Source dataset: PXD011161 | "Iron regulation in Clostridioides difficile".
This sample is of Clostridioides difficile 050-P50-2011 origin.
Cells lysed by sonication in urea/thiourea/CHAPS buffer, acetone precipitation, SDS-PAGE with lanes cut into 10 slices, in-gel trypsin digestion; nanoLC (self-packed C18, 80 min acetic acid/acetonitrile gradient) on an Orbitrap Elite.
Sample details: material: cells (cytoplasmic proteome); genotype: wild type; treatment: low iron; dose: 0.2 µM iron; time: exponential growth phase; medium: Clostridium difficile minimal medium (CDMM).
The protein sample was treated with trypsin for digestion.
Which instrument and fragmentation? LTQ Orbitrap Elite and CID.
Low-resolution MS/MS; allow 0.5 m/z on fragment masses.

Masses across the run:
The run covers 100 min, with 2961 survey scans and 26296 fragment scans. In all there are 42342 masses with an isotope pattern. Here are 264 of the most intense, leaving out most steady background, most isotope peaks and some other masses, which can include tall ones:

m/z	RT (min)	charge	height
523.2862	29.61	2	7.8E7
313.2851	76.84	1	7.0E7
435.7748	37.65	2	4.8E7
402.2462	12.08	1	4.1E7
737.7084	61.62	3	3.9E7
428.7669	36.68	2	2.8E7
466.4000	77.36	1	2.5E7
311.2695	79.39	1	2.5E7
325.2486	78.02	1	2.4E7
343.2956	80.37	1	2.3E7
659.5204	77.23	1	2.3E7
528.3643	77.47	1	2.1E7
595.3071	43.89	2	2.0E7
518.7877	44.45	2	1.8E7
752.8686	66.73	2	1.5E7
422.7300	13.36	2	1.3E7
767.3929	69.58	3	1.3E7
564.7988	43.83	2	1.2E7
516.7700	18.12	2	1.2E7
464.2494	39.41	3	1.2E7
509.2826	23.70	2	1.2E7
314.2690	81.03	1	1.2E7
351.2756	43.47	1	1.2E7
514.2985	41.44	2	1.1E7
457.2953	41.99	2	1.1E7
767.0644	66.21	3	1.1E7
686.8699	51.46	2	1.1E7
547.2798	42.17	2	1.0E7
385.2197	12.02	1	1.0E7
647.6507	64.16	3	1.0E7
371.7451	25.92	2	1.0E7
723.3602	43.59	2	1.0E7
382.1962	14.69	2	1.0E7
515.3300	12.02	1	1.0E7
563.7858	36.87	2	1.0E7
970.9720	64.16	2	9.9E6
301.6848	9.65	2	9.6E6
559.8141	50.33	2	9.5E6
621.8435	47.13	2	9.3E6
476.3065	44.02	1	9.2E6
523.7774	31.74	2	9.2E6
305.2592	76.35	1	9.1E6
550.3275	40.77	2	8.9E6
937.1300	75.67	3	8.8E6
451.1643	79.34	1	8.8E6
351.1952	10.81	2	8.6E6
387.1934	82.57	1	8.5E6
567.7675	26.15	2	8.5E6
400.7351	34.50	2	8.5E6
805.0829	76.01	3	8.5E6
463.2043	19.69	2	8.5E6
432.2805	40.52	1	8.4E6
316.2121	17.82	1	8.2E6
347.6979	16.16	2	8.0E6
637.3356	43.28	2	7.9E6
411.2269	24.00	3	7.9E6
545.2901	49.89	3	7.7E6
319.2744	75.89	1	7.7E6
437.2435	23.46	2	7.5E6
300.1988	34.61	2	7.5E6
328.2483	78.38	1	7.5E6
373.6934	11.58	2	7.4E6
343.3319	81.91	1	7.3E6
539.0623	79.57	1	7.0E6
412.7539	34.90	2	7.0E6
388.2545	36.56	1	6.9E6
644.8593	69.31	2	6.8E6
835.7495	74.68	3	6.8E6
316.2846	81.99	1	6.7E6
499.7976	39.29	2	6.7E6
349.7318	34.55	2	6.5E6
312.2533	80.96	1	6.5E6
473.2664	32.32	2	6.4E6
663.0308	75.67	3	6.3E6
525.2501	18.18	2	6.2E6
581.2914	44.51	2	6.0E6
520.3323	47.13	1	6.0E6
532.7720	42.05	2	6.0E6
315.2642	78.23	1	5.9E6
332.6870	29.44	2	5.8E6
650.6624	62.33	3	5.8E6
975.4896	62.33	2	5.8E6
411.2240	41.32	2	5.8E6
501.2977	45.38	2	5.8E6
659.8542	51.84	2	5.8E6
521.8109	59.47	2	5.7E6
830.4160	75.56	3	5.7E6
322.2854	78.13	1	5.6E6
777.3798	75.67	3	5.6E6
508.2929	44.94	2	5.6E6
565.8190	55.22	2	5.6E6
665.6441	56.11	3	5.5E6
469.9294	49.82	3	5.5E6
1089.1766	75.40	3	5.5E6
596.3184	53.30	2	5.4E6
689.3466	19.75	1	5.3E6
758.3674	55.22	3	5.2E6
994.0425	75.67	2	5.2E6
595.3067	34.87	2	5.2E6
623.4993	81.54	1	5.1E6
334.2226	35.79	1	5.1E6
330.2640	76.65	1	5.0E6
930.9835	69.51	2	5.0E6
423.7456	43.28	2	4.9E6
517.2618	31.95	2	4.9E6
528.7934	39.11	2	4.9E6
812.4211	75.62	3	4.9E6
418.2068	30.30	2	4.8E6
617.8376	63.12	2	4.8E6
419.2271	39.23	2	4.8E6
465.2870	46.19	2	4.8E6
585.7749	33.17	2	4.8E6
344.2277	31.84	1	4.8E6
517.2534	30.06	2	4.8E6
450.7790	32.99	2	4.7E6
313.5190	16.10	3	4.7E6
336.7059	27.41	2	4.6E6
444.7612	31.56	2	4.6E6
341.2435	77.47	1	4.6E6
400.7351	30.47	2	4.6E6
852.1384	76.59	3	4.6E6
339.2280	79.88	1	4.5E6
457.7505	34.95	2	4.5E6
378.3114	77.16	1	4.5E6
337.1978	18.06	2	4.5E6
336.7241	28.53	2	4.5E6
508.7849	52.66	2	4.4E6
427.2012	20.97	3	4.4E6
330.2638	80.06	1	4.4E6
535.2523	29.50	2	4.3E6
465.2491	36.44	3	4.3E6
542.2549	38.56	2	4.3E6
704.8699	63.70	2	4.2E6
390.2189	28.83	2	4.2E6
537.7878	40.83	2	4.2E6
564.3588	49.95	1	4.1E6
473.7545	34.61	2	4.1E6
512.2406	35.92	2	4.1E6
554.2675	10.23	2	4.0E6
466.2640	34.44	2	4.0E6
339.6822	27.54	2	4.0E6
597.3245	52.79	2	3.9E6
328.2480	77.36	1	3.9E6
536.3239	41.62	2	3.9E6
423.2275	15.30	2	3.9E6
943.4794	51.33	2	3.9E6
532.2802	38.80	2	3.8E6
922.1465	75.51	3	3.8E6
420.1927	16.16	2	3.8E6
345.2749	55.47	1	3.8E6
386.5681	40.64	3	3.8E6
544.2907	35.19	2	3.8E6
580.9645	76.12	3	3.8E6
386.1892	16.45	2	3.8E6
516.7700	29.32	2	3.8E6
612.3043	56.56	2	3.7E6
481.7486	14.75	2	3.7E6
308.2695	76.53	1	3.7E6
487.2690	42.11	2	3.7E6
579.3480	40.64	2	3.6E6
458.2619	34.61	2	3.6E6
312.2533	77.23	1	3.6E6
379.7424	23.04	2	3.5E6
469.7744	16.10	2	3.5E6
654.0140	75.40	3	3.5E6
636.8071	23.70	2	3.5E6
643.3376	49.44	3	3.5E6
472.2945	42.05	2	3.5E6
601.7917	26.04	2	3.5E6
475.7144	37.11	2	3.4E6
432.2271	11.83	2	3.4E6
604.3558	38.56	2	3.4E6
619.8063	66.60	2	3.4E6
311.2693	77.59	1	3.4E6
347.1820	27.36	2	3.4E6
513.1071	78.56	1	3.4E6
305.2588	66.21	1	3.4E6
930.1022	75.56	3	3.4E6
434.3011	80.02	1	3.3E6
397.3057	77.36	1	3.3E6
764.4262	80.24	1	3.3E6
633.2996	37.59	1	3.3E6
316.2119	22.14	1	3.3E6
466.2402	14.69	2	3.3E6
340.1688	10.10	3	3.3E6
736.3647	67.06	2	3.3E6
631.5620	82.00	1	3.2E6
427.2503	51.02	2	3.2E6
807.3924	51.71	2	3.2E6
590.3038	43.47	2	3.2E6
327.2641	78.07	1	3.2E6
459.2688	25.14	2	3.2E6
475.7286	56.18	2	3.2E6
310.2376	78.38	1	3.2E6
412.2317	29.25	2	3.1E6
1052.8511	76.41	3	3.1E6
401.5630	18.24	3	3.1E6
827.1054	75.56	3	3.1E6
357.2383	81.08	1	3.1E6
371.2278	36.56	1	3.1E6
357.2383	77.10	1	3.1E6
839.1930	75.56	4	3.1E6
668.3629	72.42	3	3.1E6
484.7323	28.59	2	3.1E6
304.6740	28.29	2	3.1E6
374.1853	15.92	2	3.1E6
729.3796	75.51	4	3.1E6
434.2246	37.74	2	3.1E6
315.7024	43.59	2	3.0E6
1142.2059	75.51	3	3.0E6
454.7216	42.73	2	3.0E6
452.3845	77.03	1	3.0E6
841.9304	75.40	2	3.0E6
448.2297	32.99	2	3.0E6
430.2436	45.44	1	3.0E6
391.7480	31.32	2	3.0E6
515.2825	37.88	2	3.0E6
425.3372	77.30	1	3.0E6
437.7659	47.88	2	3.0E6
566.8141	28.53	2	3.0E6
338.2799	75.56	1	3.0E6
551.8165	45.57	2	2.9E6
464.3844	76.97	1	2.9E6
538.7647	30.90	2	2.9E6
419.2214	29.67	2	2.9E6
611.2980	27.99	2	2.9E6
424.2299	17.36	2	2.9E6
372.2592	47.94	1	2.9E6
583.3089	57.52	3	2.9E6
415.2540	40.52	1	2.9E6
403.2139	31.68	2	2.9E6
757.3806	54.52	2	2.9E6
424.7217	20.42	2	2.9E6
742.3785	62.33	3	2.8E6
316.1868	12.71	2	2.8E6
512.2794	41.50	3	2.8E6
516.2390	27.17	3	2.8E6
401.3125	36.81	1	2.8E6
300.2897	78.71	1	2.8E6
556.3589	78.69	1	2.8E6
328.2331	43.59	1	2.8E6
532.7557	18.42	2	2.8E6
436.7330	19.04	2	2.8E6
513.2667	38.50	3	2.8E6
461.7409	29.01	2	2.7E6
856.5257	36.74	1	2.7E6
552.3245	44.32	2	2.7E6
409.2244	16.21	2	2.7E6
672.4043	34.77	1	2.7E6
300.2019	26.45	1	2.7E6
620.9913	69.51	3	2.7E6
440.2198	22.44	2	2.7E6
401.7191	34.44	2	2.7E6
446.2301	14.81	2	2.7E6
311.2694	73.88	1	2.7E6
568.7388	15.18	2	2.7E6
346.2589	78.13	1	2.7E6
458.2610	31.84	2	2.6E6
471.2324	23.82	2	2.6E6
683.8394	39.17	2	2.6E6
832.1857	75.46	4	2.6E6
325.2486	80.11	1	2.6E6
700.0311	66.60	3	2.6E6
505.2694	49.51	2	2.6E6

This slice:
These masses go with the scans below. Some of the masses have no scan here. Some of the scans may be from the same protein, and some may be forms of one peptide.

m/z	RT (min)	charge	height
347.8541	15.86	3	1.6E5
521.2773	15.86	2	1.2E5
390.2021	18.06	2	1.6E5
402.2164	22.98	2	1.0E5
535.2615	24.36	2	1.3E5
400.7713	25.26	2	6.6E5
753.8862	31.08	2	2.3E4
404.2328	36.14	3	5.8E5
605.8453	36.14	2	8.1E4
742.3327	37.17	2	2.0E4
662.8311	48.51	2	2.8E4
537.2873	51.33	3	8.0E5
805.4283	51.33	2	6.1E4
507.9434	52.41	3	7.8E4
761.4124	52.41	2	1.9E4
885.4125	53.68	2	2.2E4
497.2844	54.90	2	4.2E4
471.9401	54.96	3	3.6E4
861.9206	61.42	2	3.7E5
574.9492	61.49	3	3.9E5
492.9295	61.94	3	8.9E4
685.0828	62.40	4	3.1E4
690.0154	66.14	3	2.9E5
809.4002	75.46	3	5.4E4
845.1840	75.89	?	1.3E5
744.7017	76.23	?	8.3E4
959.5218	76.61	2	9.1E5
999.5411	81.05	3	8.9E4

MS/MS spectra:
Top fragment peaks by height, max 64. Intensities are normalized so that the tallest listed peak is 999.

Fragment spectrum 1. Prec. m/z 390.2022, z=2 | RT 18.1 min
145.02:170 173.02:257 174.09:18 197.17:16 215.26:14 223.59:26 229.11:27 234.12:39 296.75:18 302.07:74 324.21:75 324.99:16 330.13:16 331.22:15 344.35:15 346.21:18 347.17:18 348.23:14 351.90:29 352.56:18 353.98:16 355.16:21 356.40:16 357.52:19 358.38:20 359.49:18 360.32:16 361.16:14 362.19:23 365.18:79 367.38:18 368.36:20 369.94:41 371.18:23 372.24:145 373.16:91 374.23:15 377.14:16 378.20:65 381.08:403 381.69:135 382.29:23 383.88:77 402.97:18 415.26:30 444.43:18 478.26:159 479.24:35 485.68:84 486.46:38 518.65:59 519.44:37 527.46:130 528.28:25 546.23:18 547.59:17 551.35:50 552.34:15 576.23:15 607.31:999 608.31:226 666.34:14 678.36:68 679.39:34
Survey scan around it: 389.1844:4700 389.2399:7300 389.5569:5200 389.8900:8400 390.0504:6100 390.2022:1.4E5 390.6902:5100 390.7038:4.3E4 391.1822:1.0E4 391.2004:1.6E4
Peptide: TAEIMSK - near certain, 99%
Source protein: DUF4132 domain-containing protein (CD630_03400, Q18D80)
Peaks accounted for: 234.12 is y2 +SK, 365.18 is y3 +M, 478.26 is y4 +I, 607.31 is y5 +E, 678.36 is y6 +A, 173.02 is b2 +TA, 302.07 is b3 +E, 415.26 is b4 +I, 145.02 is a2, 381.08 is precursor-H2O++, 479.24 is y4 isotope, 608.31 is y5 isotope, 679.39 is y6 isotope

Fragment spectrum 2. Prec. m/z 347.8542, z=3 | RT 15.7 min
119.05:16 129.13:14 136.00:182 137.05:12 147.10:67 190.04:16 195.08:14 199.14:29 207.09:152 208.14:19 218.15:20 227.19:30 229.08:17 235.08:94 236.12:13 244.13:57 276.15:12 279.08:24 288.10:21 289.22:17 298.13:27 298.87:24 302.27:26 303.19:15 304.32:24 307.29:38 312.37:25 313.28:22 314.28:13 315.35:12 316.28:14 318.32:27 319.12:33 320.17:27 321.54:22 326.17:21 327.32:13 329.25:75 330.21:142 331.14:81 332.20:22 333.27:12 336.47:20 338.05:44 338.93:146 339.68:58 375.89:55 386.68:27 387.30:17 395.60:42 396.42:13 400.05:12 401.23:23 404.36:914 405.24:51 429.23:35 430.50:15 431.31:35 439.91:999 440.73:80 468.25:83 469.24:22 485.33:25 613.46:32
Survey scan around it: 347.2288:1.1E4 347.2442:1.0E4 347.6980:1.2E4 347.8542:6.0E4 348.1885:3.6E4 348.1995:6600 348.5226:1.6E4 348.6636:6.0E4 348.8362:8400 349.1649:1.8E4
Peptide: YAGHQIQPK - near certain, 99%
Source protein: DUF4132 domain-containing protein (CD630_03400, Q18D80)
Peaks accounted for: 147.10 is y1 +K, 244.13 is y2 +P, 485.33 is y4 +IQ, 307.29 is y5++ +Q, 404.36 is y7++ +GH, 439.91 is y8++ +A, 235.08 is b2 +YA, 429.23 is b4 +GH, 279.08 is b5++ +Q, 468.25 is y4-NH3, 207.09 is a2, 136.00 is imm. Y, 469.24 is y4-NH3 isotope

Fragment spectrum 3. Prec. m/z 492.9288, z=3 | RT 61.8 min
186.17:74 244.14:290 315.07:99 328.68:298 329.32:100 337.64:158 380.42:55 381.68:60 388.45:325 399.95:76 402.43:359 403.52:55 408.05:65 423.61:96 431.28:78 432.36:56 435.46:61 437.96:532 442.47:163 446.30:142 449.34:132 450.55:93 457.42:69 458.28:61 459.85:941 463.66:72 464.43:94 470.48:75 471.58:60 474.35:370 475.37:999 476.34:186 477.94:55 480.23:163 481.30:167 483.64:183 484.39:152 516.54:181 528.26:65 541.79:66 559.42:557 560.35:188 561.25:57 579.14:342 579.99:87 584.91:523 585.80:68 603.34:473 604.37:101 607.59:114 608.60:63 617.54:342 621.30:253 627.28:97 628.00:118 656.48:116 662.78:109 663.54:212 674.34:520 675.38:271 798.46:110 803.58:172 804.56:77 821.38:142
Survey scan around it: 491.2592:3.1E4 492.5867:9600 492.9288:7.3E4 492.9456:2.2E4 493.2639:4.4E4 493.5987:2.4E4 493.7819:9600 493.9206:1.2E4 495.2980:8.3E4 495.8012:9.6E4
Peptide: GKIFLPFADEDPK - near certain, 99%
Source protein: DUF4132 domain-containing protein (CD630_03400, Q18D80)
Peaks accounted for: 244.14 is y2 +PK, 603.34 is y5 +DED, 674.34 is y6 +A, 337.64 is y6++, 821.38 is y7 +F, 459.85 is y8++ +P, 516.54 is y9++ +L, 474.35 is y12+++ +KIF, 186.17 is b2 +GK, 446.30 is b4 +IF, 559.42 is b5 +L, 656.48 is b6 +P, 803.58 is b7 +F, 402.43 is b7++, 437.96 is b8++ +A, 617.54 is b11++ +DED, 328.68 is b6++ or y6-H2O++, 560.35 is b5 isotope, 604.37 is y5 isotope, 675.38 is y6 isotope, 804.56 is b7 isotope

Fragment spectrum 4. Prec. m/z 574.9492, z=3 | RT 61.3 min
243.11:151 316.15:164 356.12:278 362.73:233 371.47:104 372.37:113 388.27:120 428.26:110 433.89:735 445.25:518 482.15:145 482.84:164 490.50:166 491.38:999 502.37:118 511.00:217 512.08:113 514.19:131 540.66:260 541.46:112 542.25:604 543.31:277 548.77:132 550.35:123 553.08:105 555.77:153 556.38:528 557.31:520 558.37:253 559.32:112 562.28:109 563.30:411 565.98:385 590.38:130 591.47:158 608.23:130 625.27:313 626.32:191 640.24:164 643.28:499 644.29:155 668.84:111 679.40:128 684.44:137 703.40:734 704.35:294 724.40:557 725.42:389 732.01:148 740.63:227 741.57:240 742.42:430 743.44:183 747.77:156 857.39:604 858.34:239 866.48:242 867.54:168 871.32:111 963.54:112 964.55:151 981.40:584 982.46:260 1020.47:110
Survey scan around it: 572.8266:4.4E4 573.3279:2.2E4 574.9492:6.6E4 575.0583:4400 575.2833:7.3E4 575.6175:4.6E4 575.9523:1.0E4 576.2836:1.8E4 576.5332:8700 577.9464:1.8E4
Peptide: NQLWTVDYEEGLQK - near certain, 99%
Source protein: DUF4132 domain-containing protein (CD630_03400, Q18D80)
Peaks accounted for: 388.27 is y3 +LQK, 445.25 is y4 +G, 703.40 is y6 +EE, 866.48 is y7 +Y, 433.89 is y7++, 981.40 is y8 +D, 491.38 is y8++, 540.66 is y9++ +V, 591.47 is y10++ +T, 684.44 is y11++ +W, 243.11 is b2 +NQ, 356.12 is b3 +L, 542.25 is b4 +W, 643.28 is b5 +T, 742.42 is b6 +V, 857.39 is b7 +D, 1020.47 is b8 +Y, 511.00 is b8++, 640.24 is b10++ +EE, 428.26 is y4-NH3, 625.27 is b5-H2O, 724.40 is b6-H2O, 543.31 is b4 isotope, 644.29 is b5 isotope, 704.35 is y6 isotope, 743.44 is b6 isotope, 858.34 is b7 isotope, 867.54 is y7 isotope, 982.46 is y8 isotope

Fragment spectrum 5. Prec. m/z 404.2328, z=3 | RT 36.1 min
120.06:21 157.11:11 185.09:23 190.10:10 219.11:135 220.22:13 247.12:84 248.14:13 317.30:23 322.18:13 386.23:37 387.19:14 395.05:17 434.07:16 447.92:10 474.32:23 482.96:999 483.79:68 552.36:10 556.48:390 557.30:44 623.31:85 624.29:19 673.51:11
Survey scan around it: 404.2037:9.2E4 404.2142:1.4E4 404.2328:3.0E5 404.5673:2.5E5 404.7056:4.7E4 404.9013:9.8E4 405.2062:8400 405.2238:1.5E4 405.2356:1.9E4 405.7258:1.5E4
Peptide: VFYKENIVAK - very likely, 90%
Source protein: DUF4132 domain-containing protein (CD630_03400, Q18D80)
Peaks accounted for: 317.30 is y3 +VAK, 482.96 is y8++, 556.48 is y9++ +F, 247.12 is b2 +VF, 219.11 is a2, 120.06 is imm. F

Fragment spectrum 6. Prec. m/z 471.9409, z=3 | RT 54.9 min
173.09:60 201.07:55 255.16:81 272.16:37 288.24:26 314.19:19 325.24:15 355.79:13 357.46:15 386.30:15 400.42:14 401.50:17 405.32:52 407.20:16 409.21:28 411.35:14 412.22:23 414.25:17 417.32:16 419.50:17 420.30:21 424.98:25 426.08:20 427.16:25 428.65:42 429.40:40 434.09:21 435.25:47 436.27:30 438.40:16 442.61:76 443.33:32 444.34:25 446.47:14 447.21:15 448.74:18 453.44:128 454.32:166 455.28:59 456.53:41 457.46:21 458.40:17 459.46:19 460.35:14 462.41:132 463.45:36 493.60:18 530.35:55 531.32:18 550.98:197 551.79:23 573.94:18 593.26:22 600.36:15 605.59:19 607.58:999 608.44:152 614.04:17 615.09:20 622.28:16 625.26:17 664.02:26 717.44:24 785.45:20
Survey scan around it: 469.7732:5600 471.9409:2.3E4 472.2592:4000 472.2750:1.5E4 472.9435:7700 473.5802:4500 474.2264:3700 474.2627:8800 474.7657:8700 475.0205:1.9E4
Peptide: SLIDNNKVLELR - near certain, 99%
Source protein: Magnesium transporter MgtE (BN1095_440094, A0A069AAB5)
Peaks accounted for: 288.24 is y2 +LR, 530.35 is y4 +LE, 550.98 is y9++, 607.58 is y10++ +I, 664.02 is y11++ +L, 201.07 is b2 +SL, 173.09 is a2, 531.32 is y4 isotope

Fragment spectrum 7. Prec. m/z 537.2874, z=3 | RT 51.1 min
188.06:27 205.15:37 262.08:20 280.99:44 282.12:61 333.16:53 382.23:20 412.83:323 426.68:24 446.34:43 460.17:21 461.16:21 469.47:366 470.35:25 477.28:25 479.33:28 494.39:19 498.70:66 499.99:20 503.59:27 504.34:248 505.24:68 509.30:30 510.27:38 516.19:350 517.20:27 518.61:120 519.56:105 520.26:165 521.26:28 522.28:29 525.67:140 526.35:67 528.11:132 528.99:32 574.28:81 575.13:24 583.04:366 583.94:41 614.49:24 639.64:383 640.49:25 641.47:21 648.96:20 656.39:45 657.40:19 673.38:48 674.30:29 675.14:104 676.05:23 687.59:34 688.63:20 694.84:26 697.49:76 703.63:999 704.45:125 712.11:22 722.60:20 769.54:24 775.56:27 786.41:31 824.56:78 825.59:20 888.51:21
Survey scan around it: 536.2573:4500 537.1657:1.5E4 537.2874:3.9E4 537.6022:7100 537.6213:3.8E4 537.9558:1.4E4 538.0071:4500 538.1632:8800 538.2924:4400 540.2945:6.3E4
Peptide: GM[Oxidation]GALNILPIHSQSR - near certain, 99%
Source protein: DUF4132 domain-containing protein (CD630_03400, Q18D80)
Peaks accounted for: 477.28 is y4, 824.56 is y7 +PIH, 412.83 is y7++, 469.47 is y8++ +L, 525.67 is y9++ +I, 583.04 is y10++ +N, 639.64 is y11++ +L, 703.63 is y13++ +GA, 518.61 is y14+++ +M[Oxidation], 205.15 is b2 +GM[Oxidation], 333.16 is b4 +GA, 446.34 is b5 +L, 673.38 is b7 +NI, 786.41 is b8 +L, 574.28 is y10-H2O++ or y10-NH3++, 675.14 is y12++ or b13++, 825.59 is y7 isotope

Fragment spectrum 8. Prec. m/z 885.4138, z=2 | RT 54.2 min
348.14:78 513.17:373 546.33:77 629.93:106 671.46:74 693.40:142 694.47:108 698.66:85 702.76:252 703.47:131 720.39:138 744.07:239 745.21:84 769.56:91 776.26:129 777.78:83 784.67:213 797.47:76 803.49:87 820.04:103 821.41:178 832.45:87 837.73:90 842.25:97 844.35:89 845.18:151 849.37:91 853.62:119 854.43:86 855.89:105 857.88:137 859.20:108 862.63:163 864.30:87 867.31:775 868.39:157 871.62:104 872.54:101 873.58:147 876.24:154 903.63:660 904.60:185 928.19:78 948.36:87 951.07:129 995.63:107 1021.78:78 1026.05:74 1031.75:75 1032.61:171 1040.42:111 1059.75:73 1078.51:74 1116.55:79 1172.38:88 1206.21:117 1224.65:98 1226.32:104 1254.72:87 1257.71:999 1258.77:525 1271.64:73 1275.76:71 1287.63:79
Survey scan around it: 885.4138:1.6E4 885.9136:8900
Peptide: SDYM[Oxidation]PEQPIFNSGIR - near certain, 99%
Source protein: Uncharacterized protein (SAMEA1402399_01542, A0AB74QA09)
Peaks accounted for: 546.33 is y5, 693.40 is y6 +F, 903.63 is y8 +PI, 1031.75 is y9 +Q, 1257.71 is y11 +PE, 784.67 is y13++ +YM[Oxidation], 513.17 is b4, 867.31 is b7 +PEQ, 1224.65 is b10 +PIF, 348.14 is b3-H2O, 849.37 is b7-H2O, 868.39 is b7 isotope, 904.60 is y8 isotope, 1258.77 is y11 isotope

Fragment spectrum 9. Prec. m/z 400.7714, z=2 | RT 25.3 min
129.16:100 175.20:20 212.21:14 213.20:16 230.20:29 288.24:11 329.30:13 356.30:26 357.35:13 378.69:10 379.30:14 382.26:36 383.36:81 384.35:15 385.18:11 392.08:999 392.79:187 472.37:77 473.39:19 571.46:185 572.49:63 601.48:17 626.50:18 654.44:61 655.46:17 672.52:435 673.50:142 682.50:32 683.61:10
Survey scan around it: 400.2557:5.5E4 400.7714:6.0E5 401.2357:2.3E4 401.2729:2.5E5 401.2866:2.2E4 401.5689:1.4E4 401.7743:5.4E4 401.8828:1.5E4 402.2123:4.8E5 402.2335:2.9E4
Peptide: KTVALLR - near certain, 99%
Source protein: DUF4132 domain-containing protein (CD630_03400, Q18D80)
Peaks accounted for: 175.20 is y1 +R, 288.24 is y2 +L, 472.37 is y4 +AL, 571.46 is y5 +V, 672.52 is y6 +T, 230.20 is b2 +KT, 626.50 is b6, 654.44 is y6-H2O, 382.26 is b4-H2O, 383.36 is y3-H2O or b4-NH3, 392.08 is precursor-H2O++, 473.39 is y4 isotope, 572.49 is y5 isotope, 673.50 is y6 isotope

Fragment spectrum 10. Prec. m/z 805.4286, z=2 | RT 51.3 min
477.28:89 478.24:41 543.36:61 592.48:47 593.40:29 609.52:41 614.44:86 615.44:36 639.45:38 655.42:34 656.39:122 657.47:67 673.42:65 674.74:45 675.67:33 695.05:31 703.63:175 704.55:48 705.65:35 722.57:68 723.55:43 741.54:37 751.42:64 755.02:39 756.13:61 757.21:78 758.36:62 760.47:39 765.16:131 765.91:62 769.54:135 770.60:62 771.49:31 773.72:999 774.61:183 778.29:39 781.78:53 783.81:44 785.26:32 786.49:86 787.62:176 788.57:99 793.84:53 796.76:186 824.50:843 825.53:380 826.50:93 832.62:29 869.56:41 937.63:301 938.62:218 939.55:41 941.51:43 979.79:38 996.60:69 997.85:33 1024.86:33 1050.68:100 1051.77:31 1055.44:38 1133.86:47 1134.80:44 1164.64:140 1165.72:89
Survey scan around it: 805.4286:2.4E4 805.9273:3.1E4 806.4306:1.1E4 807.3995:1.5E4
The same neutral mass as scan 7, in a different charge state and at about the same time. Recurring here: scan 7's b7, b8, y4, y7, y11++ and y13++.
Peptide: GM[Oxidation]GALNILPIHSQSR - near certain, 99%
Source protein: DUF4132 domain-containing protein (CD630_03400, Q18D80)
Peaks accounted for: 477.28 is y4, 614.44 is y5 +H, 824.50 is y7 +PI, 937.63 is y8 +L, 1050.68 is y9 +I, 1164.64 is y10 +N, 639.45 is y11++ +L, 703.63 is y13++ +GA, 673.42 is b7, 786.49 is b8 +L, 996.60 is b10 +PI, 543.36 is b6-NH3, 655.42 is b7-H2O, 656.39 is b7-NH3, 769.54 is b8-NH3, 796.76 is precursor-H2O++, 615.44 is y5 isotope, 657.47 is b7-NH3 isotope, 770.60 is b8-NH3 isotope, 825.53 is y7 isotope, 938.62 is y8 isotope, 1051.77 is y9 isotope, 1165.72 is y10 isotope

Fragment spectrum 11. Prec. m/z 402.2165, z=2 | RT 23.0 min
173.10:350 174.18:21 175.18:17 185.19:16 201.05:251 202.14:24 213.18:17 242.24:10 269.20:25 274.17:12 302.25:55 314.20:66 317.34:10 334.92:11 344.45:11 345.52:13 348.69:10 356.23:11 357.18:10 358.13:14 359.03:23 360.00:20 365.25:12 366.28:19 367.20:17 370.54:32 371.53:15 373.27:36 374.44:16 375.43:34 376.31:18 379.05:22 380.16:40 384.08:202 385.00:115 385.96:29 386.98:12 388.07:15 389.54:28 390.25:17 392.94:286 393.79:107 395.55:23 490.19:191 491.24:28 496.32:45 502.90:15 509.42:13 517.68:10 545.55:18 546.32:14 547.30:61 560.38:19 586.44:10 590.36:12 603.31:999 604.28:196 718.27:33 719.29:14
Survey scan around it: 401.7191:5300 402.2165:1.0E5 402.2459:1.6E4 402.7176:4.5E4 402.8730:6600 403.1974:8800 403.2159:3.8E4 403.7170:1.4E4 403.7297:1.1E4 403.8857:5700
Peptide: SLIDNNK - very likely, 90%
Source protein: Magnesium transporter MgtE (BN1095_440094, A0A069AAB5)
Peaks accounted for: 490.19 is y4, 603.31 is y5 +I, 302.25 is y5++, 201.05 is b2 +SL, 314.20 is b3 +I, 173.10 is a2, 392.94 is precursor-H2O++, 491.24 is y4 isotope, 604.28 is y5 isotope

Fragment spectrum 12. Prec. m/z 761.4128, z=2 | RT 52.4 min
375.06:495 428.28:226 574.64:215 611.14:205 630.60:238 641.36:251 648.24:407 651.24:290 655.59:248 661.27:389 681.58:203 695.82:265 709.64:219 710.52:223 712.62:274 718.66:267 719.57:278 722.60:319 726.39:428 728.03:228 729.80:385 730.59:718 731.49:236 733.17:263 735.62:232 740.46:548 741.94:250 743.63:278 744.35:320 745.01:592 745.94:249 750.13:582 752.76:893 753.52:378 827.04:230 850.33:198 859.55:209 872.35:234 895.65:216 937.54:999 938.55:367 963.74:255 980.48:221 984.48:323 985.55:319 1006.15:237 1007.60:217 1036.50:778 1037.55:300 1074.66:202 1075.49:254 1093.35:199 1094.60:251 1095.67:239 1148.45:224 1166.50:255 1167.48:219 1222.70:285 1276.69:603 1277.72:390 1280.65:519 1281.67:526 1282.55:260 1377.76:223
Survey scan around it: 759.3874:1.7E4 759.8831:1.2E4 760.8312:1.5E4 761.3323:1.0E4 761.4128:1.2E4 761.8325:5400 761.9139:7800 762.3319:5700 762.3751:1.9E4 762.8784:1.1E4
Peptide: KLDASQDLLYEVK - near certain, 98%
Source protein: Magnesium transporter MgtE (BN1095_440094, A0A069AAB5)
Peaks accounted for: 375.06 is y3 +EVK, 651.24 is y5 +LY, 1007.60 is y8 +QDL, 1094.60 is y9 +S, 1280.65 is y11 +DA, 428.28 is b4, 984.48 is b9, 1276.69 is b11 +YE, 1148.45 is y10-NH3, 752.76 is precursor-H2O++, 1277.72 is b11 isotope, 1281.67 is y11 isotope

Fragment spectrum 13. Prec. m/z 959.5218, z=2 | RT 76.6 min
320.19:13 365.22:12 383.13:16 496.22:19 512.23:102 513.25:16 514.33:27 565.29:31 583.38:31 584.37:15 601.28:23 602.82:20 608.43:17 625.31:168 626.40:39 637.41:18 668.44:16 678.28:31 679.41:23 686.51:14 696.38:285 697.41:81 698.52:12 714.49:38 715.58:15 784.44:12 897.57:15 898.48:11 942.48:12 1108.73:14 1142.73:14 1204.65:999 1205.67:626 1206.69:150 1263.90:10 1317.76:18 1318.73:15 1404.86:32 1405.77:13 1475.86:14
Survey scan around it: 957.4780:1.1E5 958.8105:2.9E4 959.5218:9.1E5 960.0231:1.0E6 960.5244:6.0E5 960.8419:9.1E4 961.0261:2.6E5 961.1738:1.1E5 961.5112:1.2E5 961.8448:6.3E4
Peptide: SLELASIPPILFSEVM[Oxidation]R - toss-up, 45% or SLELASIPPIIFSEVM[Oxidation]R - toss-up, 45%
Leucine and isoleucine cannot be told apart here.
Source protein: DUF4132 domain-containing protein (CD630_03400, Q18D80)
Peaks accounted for (top candidate): 784.44 is y6, 1204.65 is y10, 1404.86 is y12 +SI, 514.33 is b5, 601.28 is b6 +S, 714.49 is b7 +I, 583.38 is b6-H2O, 696.38 is b7-H2O, 584.37 is b6-H2O isotope, 697.41 is b7-H2O isotope, 715.58 is b7 isotope, 1205.67 is y10 isotope, 1405.77 is y12 isotope

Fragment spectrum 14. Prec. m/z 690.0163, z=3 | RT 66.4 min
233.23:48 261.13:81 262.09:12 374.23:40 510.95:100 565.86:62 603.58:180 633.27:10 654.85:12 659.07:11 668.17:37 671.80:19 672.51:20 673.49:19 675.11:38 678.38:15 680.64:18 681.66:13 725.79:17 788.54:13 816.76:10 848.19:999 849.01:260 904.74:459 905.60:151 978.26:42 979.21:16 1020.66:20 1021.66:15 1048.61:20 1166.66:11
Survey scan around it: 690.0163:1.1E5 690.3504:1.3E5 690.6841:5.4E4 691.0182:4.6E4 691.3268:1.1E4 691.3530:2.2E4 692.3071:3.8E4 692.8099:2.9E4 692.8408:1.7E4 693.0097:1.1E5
Peptide: IFLPFADEDPKTAEIM[Oxidation]SK - very likely, 90%
Source protein: DUF4132 domain-containing protein (CD630_03400, Q18D80)
Peaks accounted for: 1020.66 is y9, 510.95 is y9++, 848.19 is y15++, 565.86 is y15+++, 904.74 is y16++ +L, 603.58 is y16+++, 978.26 is y17++ +F, 261.13 is b2 +IF, 374.23 is b3 +L, 1048.61 is b9, 233.23 is a2, 1021.66 is y9 isotope

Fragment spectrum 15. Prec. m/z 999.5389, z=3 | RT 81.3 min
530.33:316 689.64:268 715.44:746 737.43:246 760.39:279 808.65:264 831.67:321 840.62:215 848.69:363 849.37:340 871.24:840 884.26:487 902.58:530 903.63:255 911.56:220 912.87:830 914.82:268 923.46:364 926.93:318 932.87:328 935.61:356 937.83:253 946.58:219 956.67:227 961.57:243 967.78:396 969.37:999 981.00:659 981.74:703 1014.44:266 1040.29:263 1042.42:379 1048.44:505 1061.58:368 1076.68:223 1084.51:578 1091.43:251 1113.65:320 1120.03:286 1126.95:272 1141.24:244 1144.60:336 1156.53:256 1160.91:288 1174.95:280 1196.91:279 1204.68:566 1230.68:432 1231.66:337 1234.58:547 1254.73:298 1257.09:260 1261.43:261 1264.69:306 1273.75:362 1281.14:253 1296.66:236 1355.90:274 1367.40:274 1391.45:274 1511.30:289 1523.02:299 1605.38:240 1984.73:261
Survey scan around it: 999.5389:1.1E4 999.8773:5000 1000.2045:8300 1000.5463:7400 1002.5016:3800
Peptide: no confident match

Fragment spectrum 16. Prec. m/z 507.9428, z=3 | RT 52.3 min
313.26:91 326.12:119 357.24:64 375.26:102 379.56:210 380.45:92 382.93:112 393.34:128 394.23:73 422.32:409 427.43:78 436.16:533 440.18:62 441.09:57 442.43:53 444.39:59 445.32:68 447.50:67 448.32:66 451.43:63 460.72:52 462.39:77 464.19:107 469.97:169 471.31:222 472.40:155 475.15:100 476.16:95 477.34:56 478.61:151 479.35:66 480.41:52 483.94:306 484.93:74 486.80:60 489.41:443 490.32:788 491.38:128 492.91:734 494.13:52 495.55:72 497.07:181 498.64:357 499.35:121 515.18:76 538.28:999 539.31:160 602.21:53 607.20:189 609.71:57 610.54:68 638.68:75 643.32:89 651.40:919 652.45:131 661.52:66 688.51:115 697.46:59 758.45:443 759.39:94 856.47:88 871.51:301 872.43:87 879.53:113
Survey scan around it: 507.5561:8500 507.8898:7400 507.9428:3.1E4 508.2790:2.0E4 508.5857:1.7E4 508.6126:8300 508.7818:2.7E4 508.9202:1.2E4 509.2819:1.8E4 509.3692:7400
Peptide: KLDASQDLLYEVK - near certain, 99%
Source protein: Magnesium transporter MgtE (BN1095_440094, A0A069AAB5)
Peaks accounted for: 375.26 is y3 +EVK, 538.28 is y4 +Y, 651.40 is y5 +L, 382.93 is y6++ +L, 879.53 is y7 +D, 697.46 is y12++, 515.18 is b5, 643.32 is b6 +Q, 758.45 is b7 +D, 871.51 is b8 +L, 436.16 is b8++, 492.91 is b9++ +L, 313.26 is b6-H2O++, 483.94 is b9-H2O++, 688.51 is b12++ or y12-H2O++, 539.31 is y4 isotope, 652.45 is y5 isotope, 759.39 is b7 isotope, 872.43 is b8 isotope

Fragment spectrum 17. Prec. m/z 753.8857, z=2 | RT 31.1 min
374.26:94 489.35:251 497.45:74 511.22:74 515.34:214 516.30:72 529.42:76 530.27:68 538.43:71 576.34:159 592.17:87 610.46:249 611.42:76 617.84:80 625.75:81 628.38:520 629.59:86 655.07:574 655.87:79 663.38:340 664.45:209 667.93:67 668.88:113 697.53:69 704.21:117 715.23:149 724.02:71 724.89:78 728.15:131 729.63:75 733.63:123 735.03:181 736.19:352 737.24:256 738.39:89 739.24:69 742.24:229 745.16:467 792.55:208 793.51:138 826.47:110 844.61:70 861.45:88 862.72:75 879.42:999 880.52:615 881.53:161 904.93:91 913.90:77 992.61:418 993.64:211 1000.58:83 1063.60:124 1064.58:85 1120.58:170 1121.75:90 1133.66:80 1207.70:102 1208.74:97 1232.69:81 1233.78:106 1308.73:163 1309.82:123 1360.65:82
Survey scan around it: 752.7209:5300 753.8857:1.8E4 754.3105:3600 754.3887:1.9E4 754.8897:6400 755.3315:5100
Peptide: VVTSGAISESSDVQK - near certain, 99%
Source protein: Uncharacterized protein (SAMEA1402399_01542, A0AB74QA09)
Peaks accounted for: 374.26 is y3 +VQK, 489.35 is y4 +D, 576.34 is y5 +S, 663.38 is y6 +S, 792.55 is y7 +E, 879.42 is y8 +S, 992.61 is y9 +I, 1063.60 is y10 +A, 1120.58 is y11 +G, 1207.70 is y12 +S, 1308.73 is y13 +T, 655.07 is y13++, 515.34 is b6, 628.38 is b7 +I, 844.61 is b9 +SE, 1133.66 is b12 +SSD, 1232.69 is b13 +V, 1360.65 is b14 +Q, 861.45 is y8-H2O, 497.45 is b6-H2O, 610.46 is b7-H2O, 697.53 is b8-H2O, 826.47 is b9-H2O, 1000.58 is b11-H2O, 745.16 is precursor-H2O++, 516.30 is b6 isotope, 793.51 is y7 isotope, 880.52 is y8 isotope, 993.64 is y9 isotope, 1064.58 is y10 isotope, 1121.75 is y11 isotope, 1208.74 is y12 isotope, 1309.82 is y13 isotope

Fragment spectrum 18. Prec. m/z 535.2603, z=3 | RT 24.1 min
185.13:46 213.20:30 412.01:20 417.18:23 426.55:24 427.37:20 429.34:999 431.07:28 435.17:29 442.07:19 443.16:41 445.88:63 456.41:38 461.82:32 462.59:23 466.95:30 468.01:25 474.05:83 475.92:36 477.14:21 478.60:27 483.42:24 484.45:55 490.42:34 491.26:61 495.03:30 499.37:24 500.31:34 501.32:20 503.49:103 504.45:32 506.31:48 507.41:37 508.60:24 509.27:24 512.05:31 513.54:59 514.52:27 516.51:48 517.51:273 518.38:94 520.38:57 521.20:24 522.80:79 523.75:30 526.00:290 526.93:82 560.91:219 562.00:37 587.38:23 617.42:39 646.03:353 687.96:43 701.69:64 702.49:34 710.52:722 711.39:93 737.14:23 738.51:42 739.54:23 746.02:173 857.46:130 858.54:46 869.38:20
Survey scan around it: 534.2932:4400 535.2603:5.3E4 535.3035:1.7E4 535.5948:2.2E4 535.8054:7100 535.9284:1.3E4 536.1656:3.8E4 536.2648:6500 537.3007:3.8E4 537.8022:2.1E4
Peptide: LAEGLDDGKTNNSNR - near certain, 99%
Source protein: Uncharacterized protein (SAMEA1402399_01542, A0AB74QA09)
Peaks accounted for: 503.49 is y9++, 560.91 is y10++ +D, 617.42 is y11++ +L, 646.03 is y12++ +G, 710.52 is y13++ +E, 474.05 is y13+++, 746.02 is y14++ +A, 185.13 is b2 +LA

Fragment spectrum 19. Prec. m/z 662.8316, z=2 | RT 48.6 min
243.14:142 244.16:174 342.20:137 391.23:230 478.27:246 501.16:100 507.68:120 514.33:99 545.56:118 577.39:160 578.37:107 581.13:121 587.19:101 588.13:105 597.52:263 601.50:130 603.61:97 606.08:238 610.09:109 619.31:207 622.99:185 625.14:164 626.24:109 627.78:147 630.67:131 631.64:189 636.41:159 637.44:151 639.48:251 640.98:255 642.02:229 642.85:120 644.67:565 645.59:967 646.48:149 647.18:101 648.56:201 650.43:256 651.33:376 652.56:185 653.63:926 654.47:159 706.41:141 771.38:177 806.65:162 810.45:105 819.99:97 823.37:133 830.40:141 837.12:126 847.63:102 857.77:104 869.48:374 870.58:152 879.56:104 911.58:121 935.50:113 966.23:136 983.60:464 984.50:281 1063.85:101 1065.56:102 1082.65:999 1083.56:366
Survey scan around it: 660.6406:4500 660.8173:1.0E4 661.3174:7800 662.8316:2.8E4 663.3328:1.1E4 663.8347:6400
Peptide: NQVNYEVSFPK - near certain, 99%
Source protein: Uncharacterized protein (SAMEA1402399_01542, A0AB74QA09)
Peaks accounted for: 244.16 is y2 +PK, 391.23 is y3 +F, 478.27 is y4 +S, 577.39 is y5 +V, 706.41 is y6 +E, 869.48 is y7 +Y, 983.60 is y8 +N, 1082.65 is y9 +V, 243.14 is b2 +NQ, 342.20 is b3 +V, 619.31 is b5 +NY, 1065.56 is y9-NH3, 830.40 is b7-NH3, 653.63 is precursor-H2O++, 870.58 is y7 isotope, 984.50 is y8 isotope, 1083.56 is y9 isotope

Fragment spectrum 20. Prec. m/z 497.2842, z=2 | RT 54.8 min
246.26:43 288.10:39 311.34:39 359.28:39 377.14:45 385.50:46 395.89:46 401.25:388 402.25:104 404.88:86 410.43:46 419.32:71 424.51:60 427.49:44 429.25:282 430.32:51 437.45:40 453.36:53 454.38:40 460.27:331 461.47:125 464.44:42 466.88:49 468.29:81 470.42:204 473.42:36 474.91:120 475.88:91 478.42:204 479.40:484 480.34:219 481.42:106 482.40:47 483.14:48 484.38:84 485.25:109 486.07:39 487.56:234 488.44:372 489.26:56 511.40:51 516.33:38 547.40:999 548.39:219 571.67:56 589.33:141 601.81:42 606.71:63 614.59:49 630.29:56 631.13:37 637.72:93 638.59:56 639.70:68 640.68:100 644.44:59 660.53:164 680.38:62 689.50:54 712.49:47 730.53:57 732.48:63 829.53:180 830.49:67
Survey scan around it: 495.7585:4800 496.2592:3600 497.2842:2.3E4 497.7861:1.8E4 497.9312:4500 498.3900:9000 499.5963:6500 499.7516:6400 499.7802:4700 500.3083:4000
Peptide: EGFISTIVK - near certain, 99%
Source protein: Probable lipid II flippase MurJ (murJ_2, A0AB74R5B1)
Peaks accounted for: 246.26 is y2 +VK, 359.28 is y3 +I, 460.27 is y4 +T, 547.40 is y5 +S, 660.53 is y6 +I, 429.25 is b4-H2O, 516.33 is b5-H2O, 730.53 is b7-H2O, 829.53 is b8-H2O, 488.44 is precursor-H2O++, 430.32 is b4-H2O isotope, 548.39 is y5 isotope, 830.49 is b8-H2O isotope

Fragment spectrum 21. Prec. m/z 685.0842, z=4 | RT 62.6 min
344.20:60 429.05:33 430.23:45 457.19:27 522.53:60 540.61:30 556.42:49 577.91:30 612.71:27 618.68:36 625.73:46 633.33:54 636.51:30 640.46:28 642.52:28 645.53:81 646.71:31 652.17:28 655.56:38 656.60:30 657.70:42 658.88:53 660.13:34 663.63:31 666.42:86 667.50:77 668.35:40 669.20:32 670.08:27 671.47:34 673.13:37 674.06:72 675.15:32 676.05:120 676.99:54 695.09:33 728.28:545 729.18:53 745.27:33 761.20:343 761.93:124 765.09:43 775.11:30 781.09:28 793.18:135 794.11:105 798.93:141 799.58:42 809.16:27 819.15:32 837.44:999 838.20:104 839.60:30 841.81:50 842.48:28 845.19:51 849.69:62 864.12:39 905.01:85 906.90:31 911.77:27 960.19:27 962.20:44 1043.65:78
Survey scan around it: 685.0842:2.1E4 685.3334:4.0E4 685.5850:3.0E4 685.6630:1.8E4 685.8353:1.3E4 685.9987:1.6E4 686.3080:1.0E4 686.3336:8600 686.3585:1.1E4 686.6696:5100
Peptide: DIDLVVSVAHAGGVDPETSHSTVEM[Oxidation]R - near certain, 98%
Source protein: DUF4132 domain-containing protein (CD630_03400, Q18D80)
Peaks accounted for: 645.53 is y11++, 666.42 is y19+++, 728.28 is y21+++ +VS, 761.20 is y22+++ +V, 798.93 is y23+++ +L, 837.44 is y24+++ +D, 344.20 is b3 +DID, 556.42 is b5 +LV, 655.56 is b6 +V, 793.18 is y23-H2O+++ or y23-NH3+++

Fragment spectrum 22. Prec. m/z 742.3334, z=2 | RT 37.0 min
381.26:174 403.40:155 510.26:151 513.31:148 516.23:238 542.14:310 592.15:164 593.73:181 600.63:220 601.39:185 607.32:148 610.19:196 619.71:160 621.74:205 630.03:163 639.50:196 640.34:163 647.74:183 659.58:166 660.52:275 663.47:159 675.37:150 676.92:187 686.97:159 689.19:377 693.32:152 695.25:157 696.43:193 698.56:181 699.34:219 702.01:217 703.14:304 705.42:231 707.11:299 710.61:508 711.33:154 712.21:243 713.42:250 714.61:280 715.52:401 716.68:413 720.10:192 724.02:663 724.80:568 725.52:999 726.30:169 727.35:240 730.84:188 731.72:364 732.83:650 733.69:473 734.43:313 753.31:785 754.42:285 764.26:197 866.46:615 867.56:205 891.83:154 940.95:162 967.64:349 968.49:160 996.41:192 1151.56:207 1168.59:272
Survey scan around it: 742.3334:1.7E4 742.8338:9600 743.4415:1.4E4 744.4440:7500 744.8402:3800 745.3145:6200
Peptide: SDISNTINEEM[Oxidation]SK - near certain, 99%
Source protein: Uncharacterized protein (SAMEA1402399_01542, A0AB74QA09)
Peaks accounted for: 381.26 is y3 +M[Oxidation]SK, 510.26 is y4 +E, 639.50 is y5 +E, 753.31 is y6 +N, 866.46 is y7 +I, 967.64 is y8 +T, 1168.59 is y10 +SN, 403.40 is b4, 1151.56 is y10-NH3, 713.42 is b7-H2O, 754.42 is y6 isotope, 867.56 is y7 isotope, 968.49 is y8 isotope

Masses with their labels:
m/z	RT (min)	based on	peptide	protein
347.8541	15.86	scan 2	YAGHQIQPK	DUF4132 domain-containing protein (Q18D80)
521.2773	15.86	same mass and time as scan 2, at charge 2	YAGHQIQPK	DUF4132 domain-containing protein (Q18D80)
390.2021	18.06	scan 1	TAEIMSK	DUF4132 domain-containing protein (Q18D80)
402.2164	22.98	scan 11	SLIDNNK	Magnesium transporter MgtE (A0A069AAB5)
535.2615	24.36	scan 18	LAEGLDDGKTNNSNR	Uncharacterized protein (A0AB74QA09)
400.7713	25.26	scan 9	KTVALLR	DUF4132 domain-containing protein (Q18D80)
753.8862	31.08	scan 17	VVTSGAISESSDVQK	Uncharacterized protein (A0AB74QA09)
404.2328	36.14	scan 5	VFYKENIVAK	DUF4132 domain-containing protein (Q18D80)
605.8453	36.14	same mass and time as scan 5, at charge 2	VFYKENIVAK	DUF4132 domain-containing protein (Q18D80)
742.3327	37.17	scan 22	SDISNTINEEM[Oxidation]SK	Uncharacterized protein (A0AB74QA09)
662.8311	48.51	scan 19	NQVNYEVSFPK	Uncharacterized protein (A0AB74QA09)
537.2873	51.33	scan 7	GM[Oxidation]GALNILPIHSQSR	DUF4132 domain-containing protein (Q18D80)
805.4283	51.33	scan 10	GM[Oxidation]GALNILPIHSQSR	DUF4132 domain-containing protein (Q18D80)
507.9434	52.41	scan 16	KLDASQDLLYEVK	Magnesium transporter MgtE (A0A069AAB5)
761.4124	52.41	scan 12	KLDASQDLLYEVK	Magnesium transporter MgtE (A0A069AAB5)
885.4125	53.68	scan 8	SDYM[Oxidation]PEQPIFNSGIR	Uncharacterized protein (A0AB74QA09)
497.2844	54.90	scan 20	EGFISTIVK	Probable lipid II flippase MurJ (A0AB74R5B1)
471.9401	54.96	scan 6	SLIDNNKVLELR	Magnesium transporter MgtE (A0A069AAB5)
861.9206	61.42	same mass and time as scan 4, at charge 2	NQLWTVDYEEGLQK	DUF4132 domain-containing protein (Q18D80)
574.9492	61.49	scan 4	NQLWTVDYEEGLQK	DUF4132 domain-containing protein (Q18D80)
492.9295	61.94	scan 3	GKIFLPFADEDPK	DUF4132 domain-containing protein (Q18D80)
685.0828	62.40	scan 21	DIDLVVSVAHAGGVDPETSHSTVEM[Oxidation]R	DUF4132 domain-containing protein (Q18D80)
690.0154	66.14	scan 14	IFLPFADEDPKTAEIM[Oxidation]SK	DUF4132 domain-containing protein (Q18D80)
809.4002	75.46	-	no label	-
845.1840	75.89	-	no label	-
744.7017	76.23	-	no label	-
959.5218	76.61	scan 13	SLELASIPPILFSEVM[Oxidation]R (I or L uncertain)	DUF4132 domain-containing protein (Q18D80)
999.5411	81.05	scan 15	no label	-

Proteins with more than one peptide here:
- Scans 1, 2, 3, 4, 5, 7, 9, 10, 13, 14 and 21: 10 peptides of DUF4132 domain-containing protein (CD630_03400, Q18D80). These scans cover residues 1475-1514, 1545-1587 and 1632-1666 of its 1685 residues.
- Scans 6, 11, 12 and 16: 3 peptides of Magnesium transporter MgtE (BN1095_440094, A0A069AAB5). These scans cover residues 7-31 of its 462 residues.
- Scans 8, 17, 18, 19 and 22: 5 peptides of Uncharacterized protein (SAMEA1402399_01542, A0AB74QA09). These scans cover residues 52-64, 140-154, 158-172 and 225-250 of its 288 residues.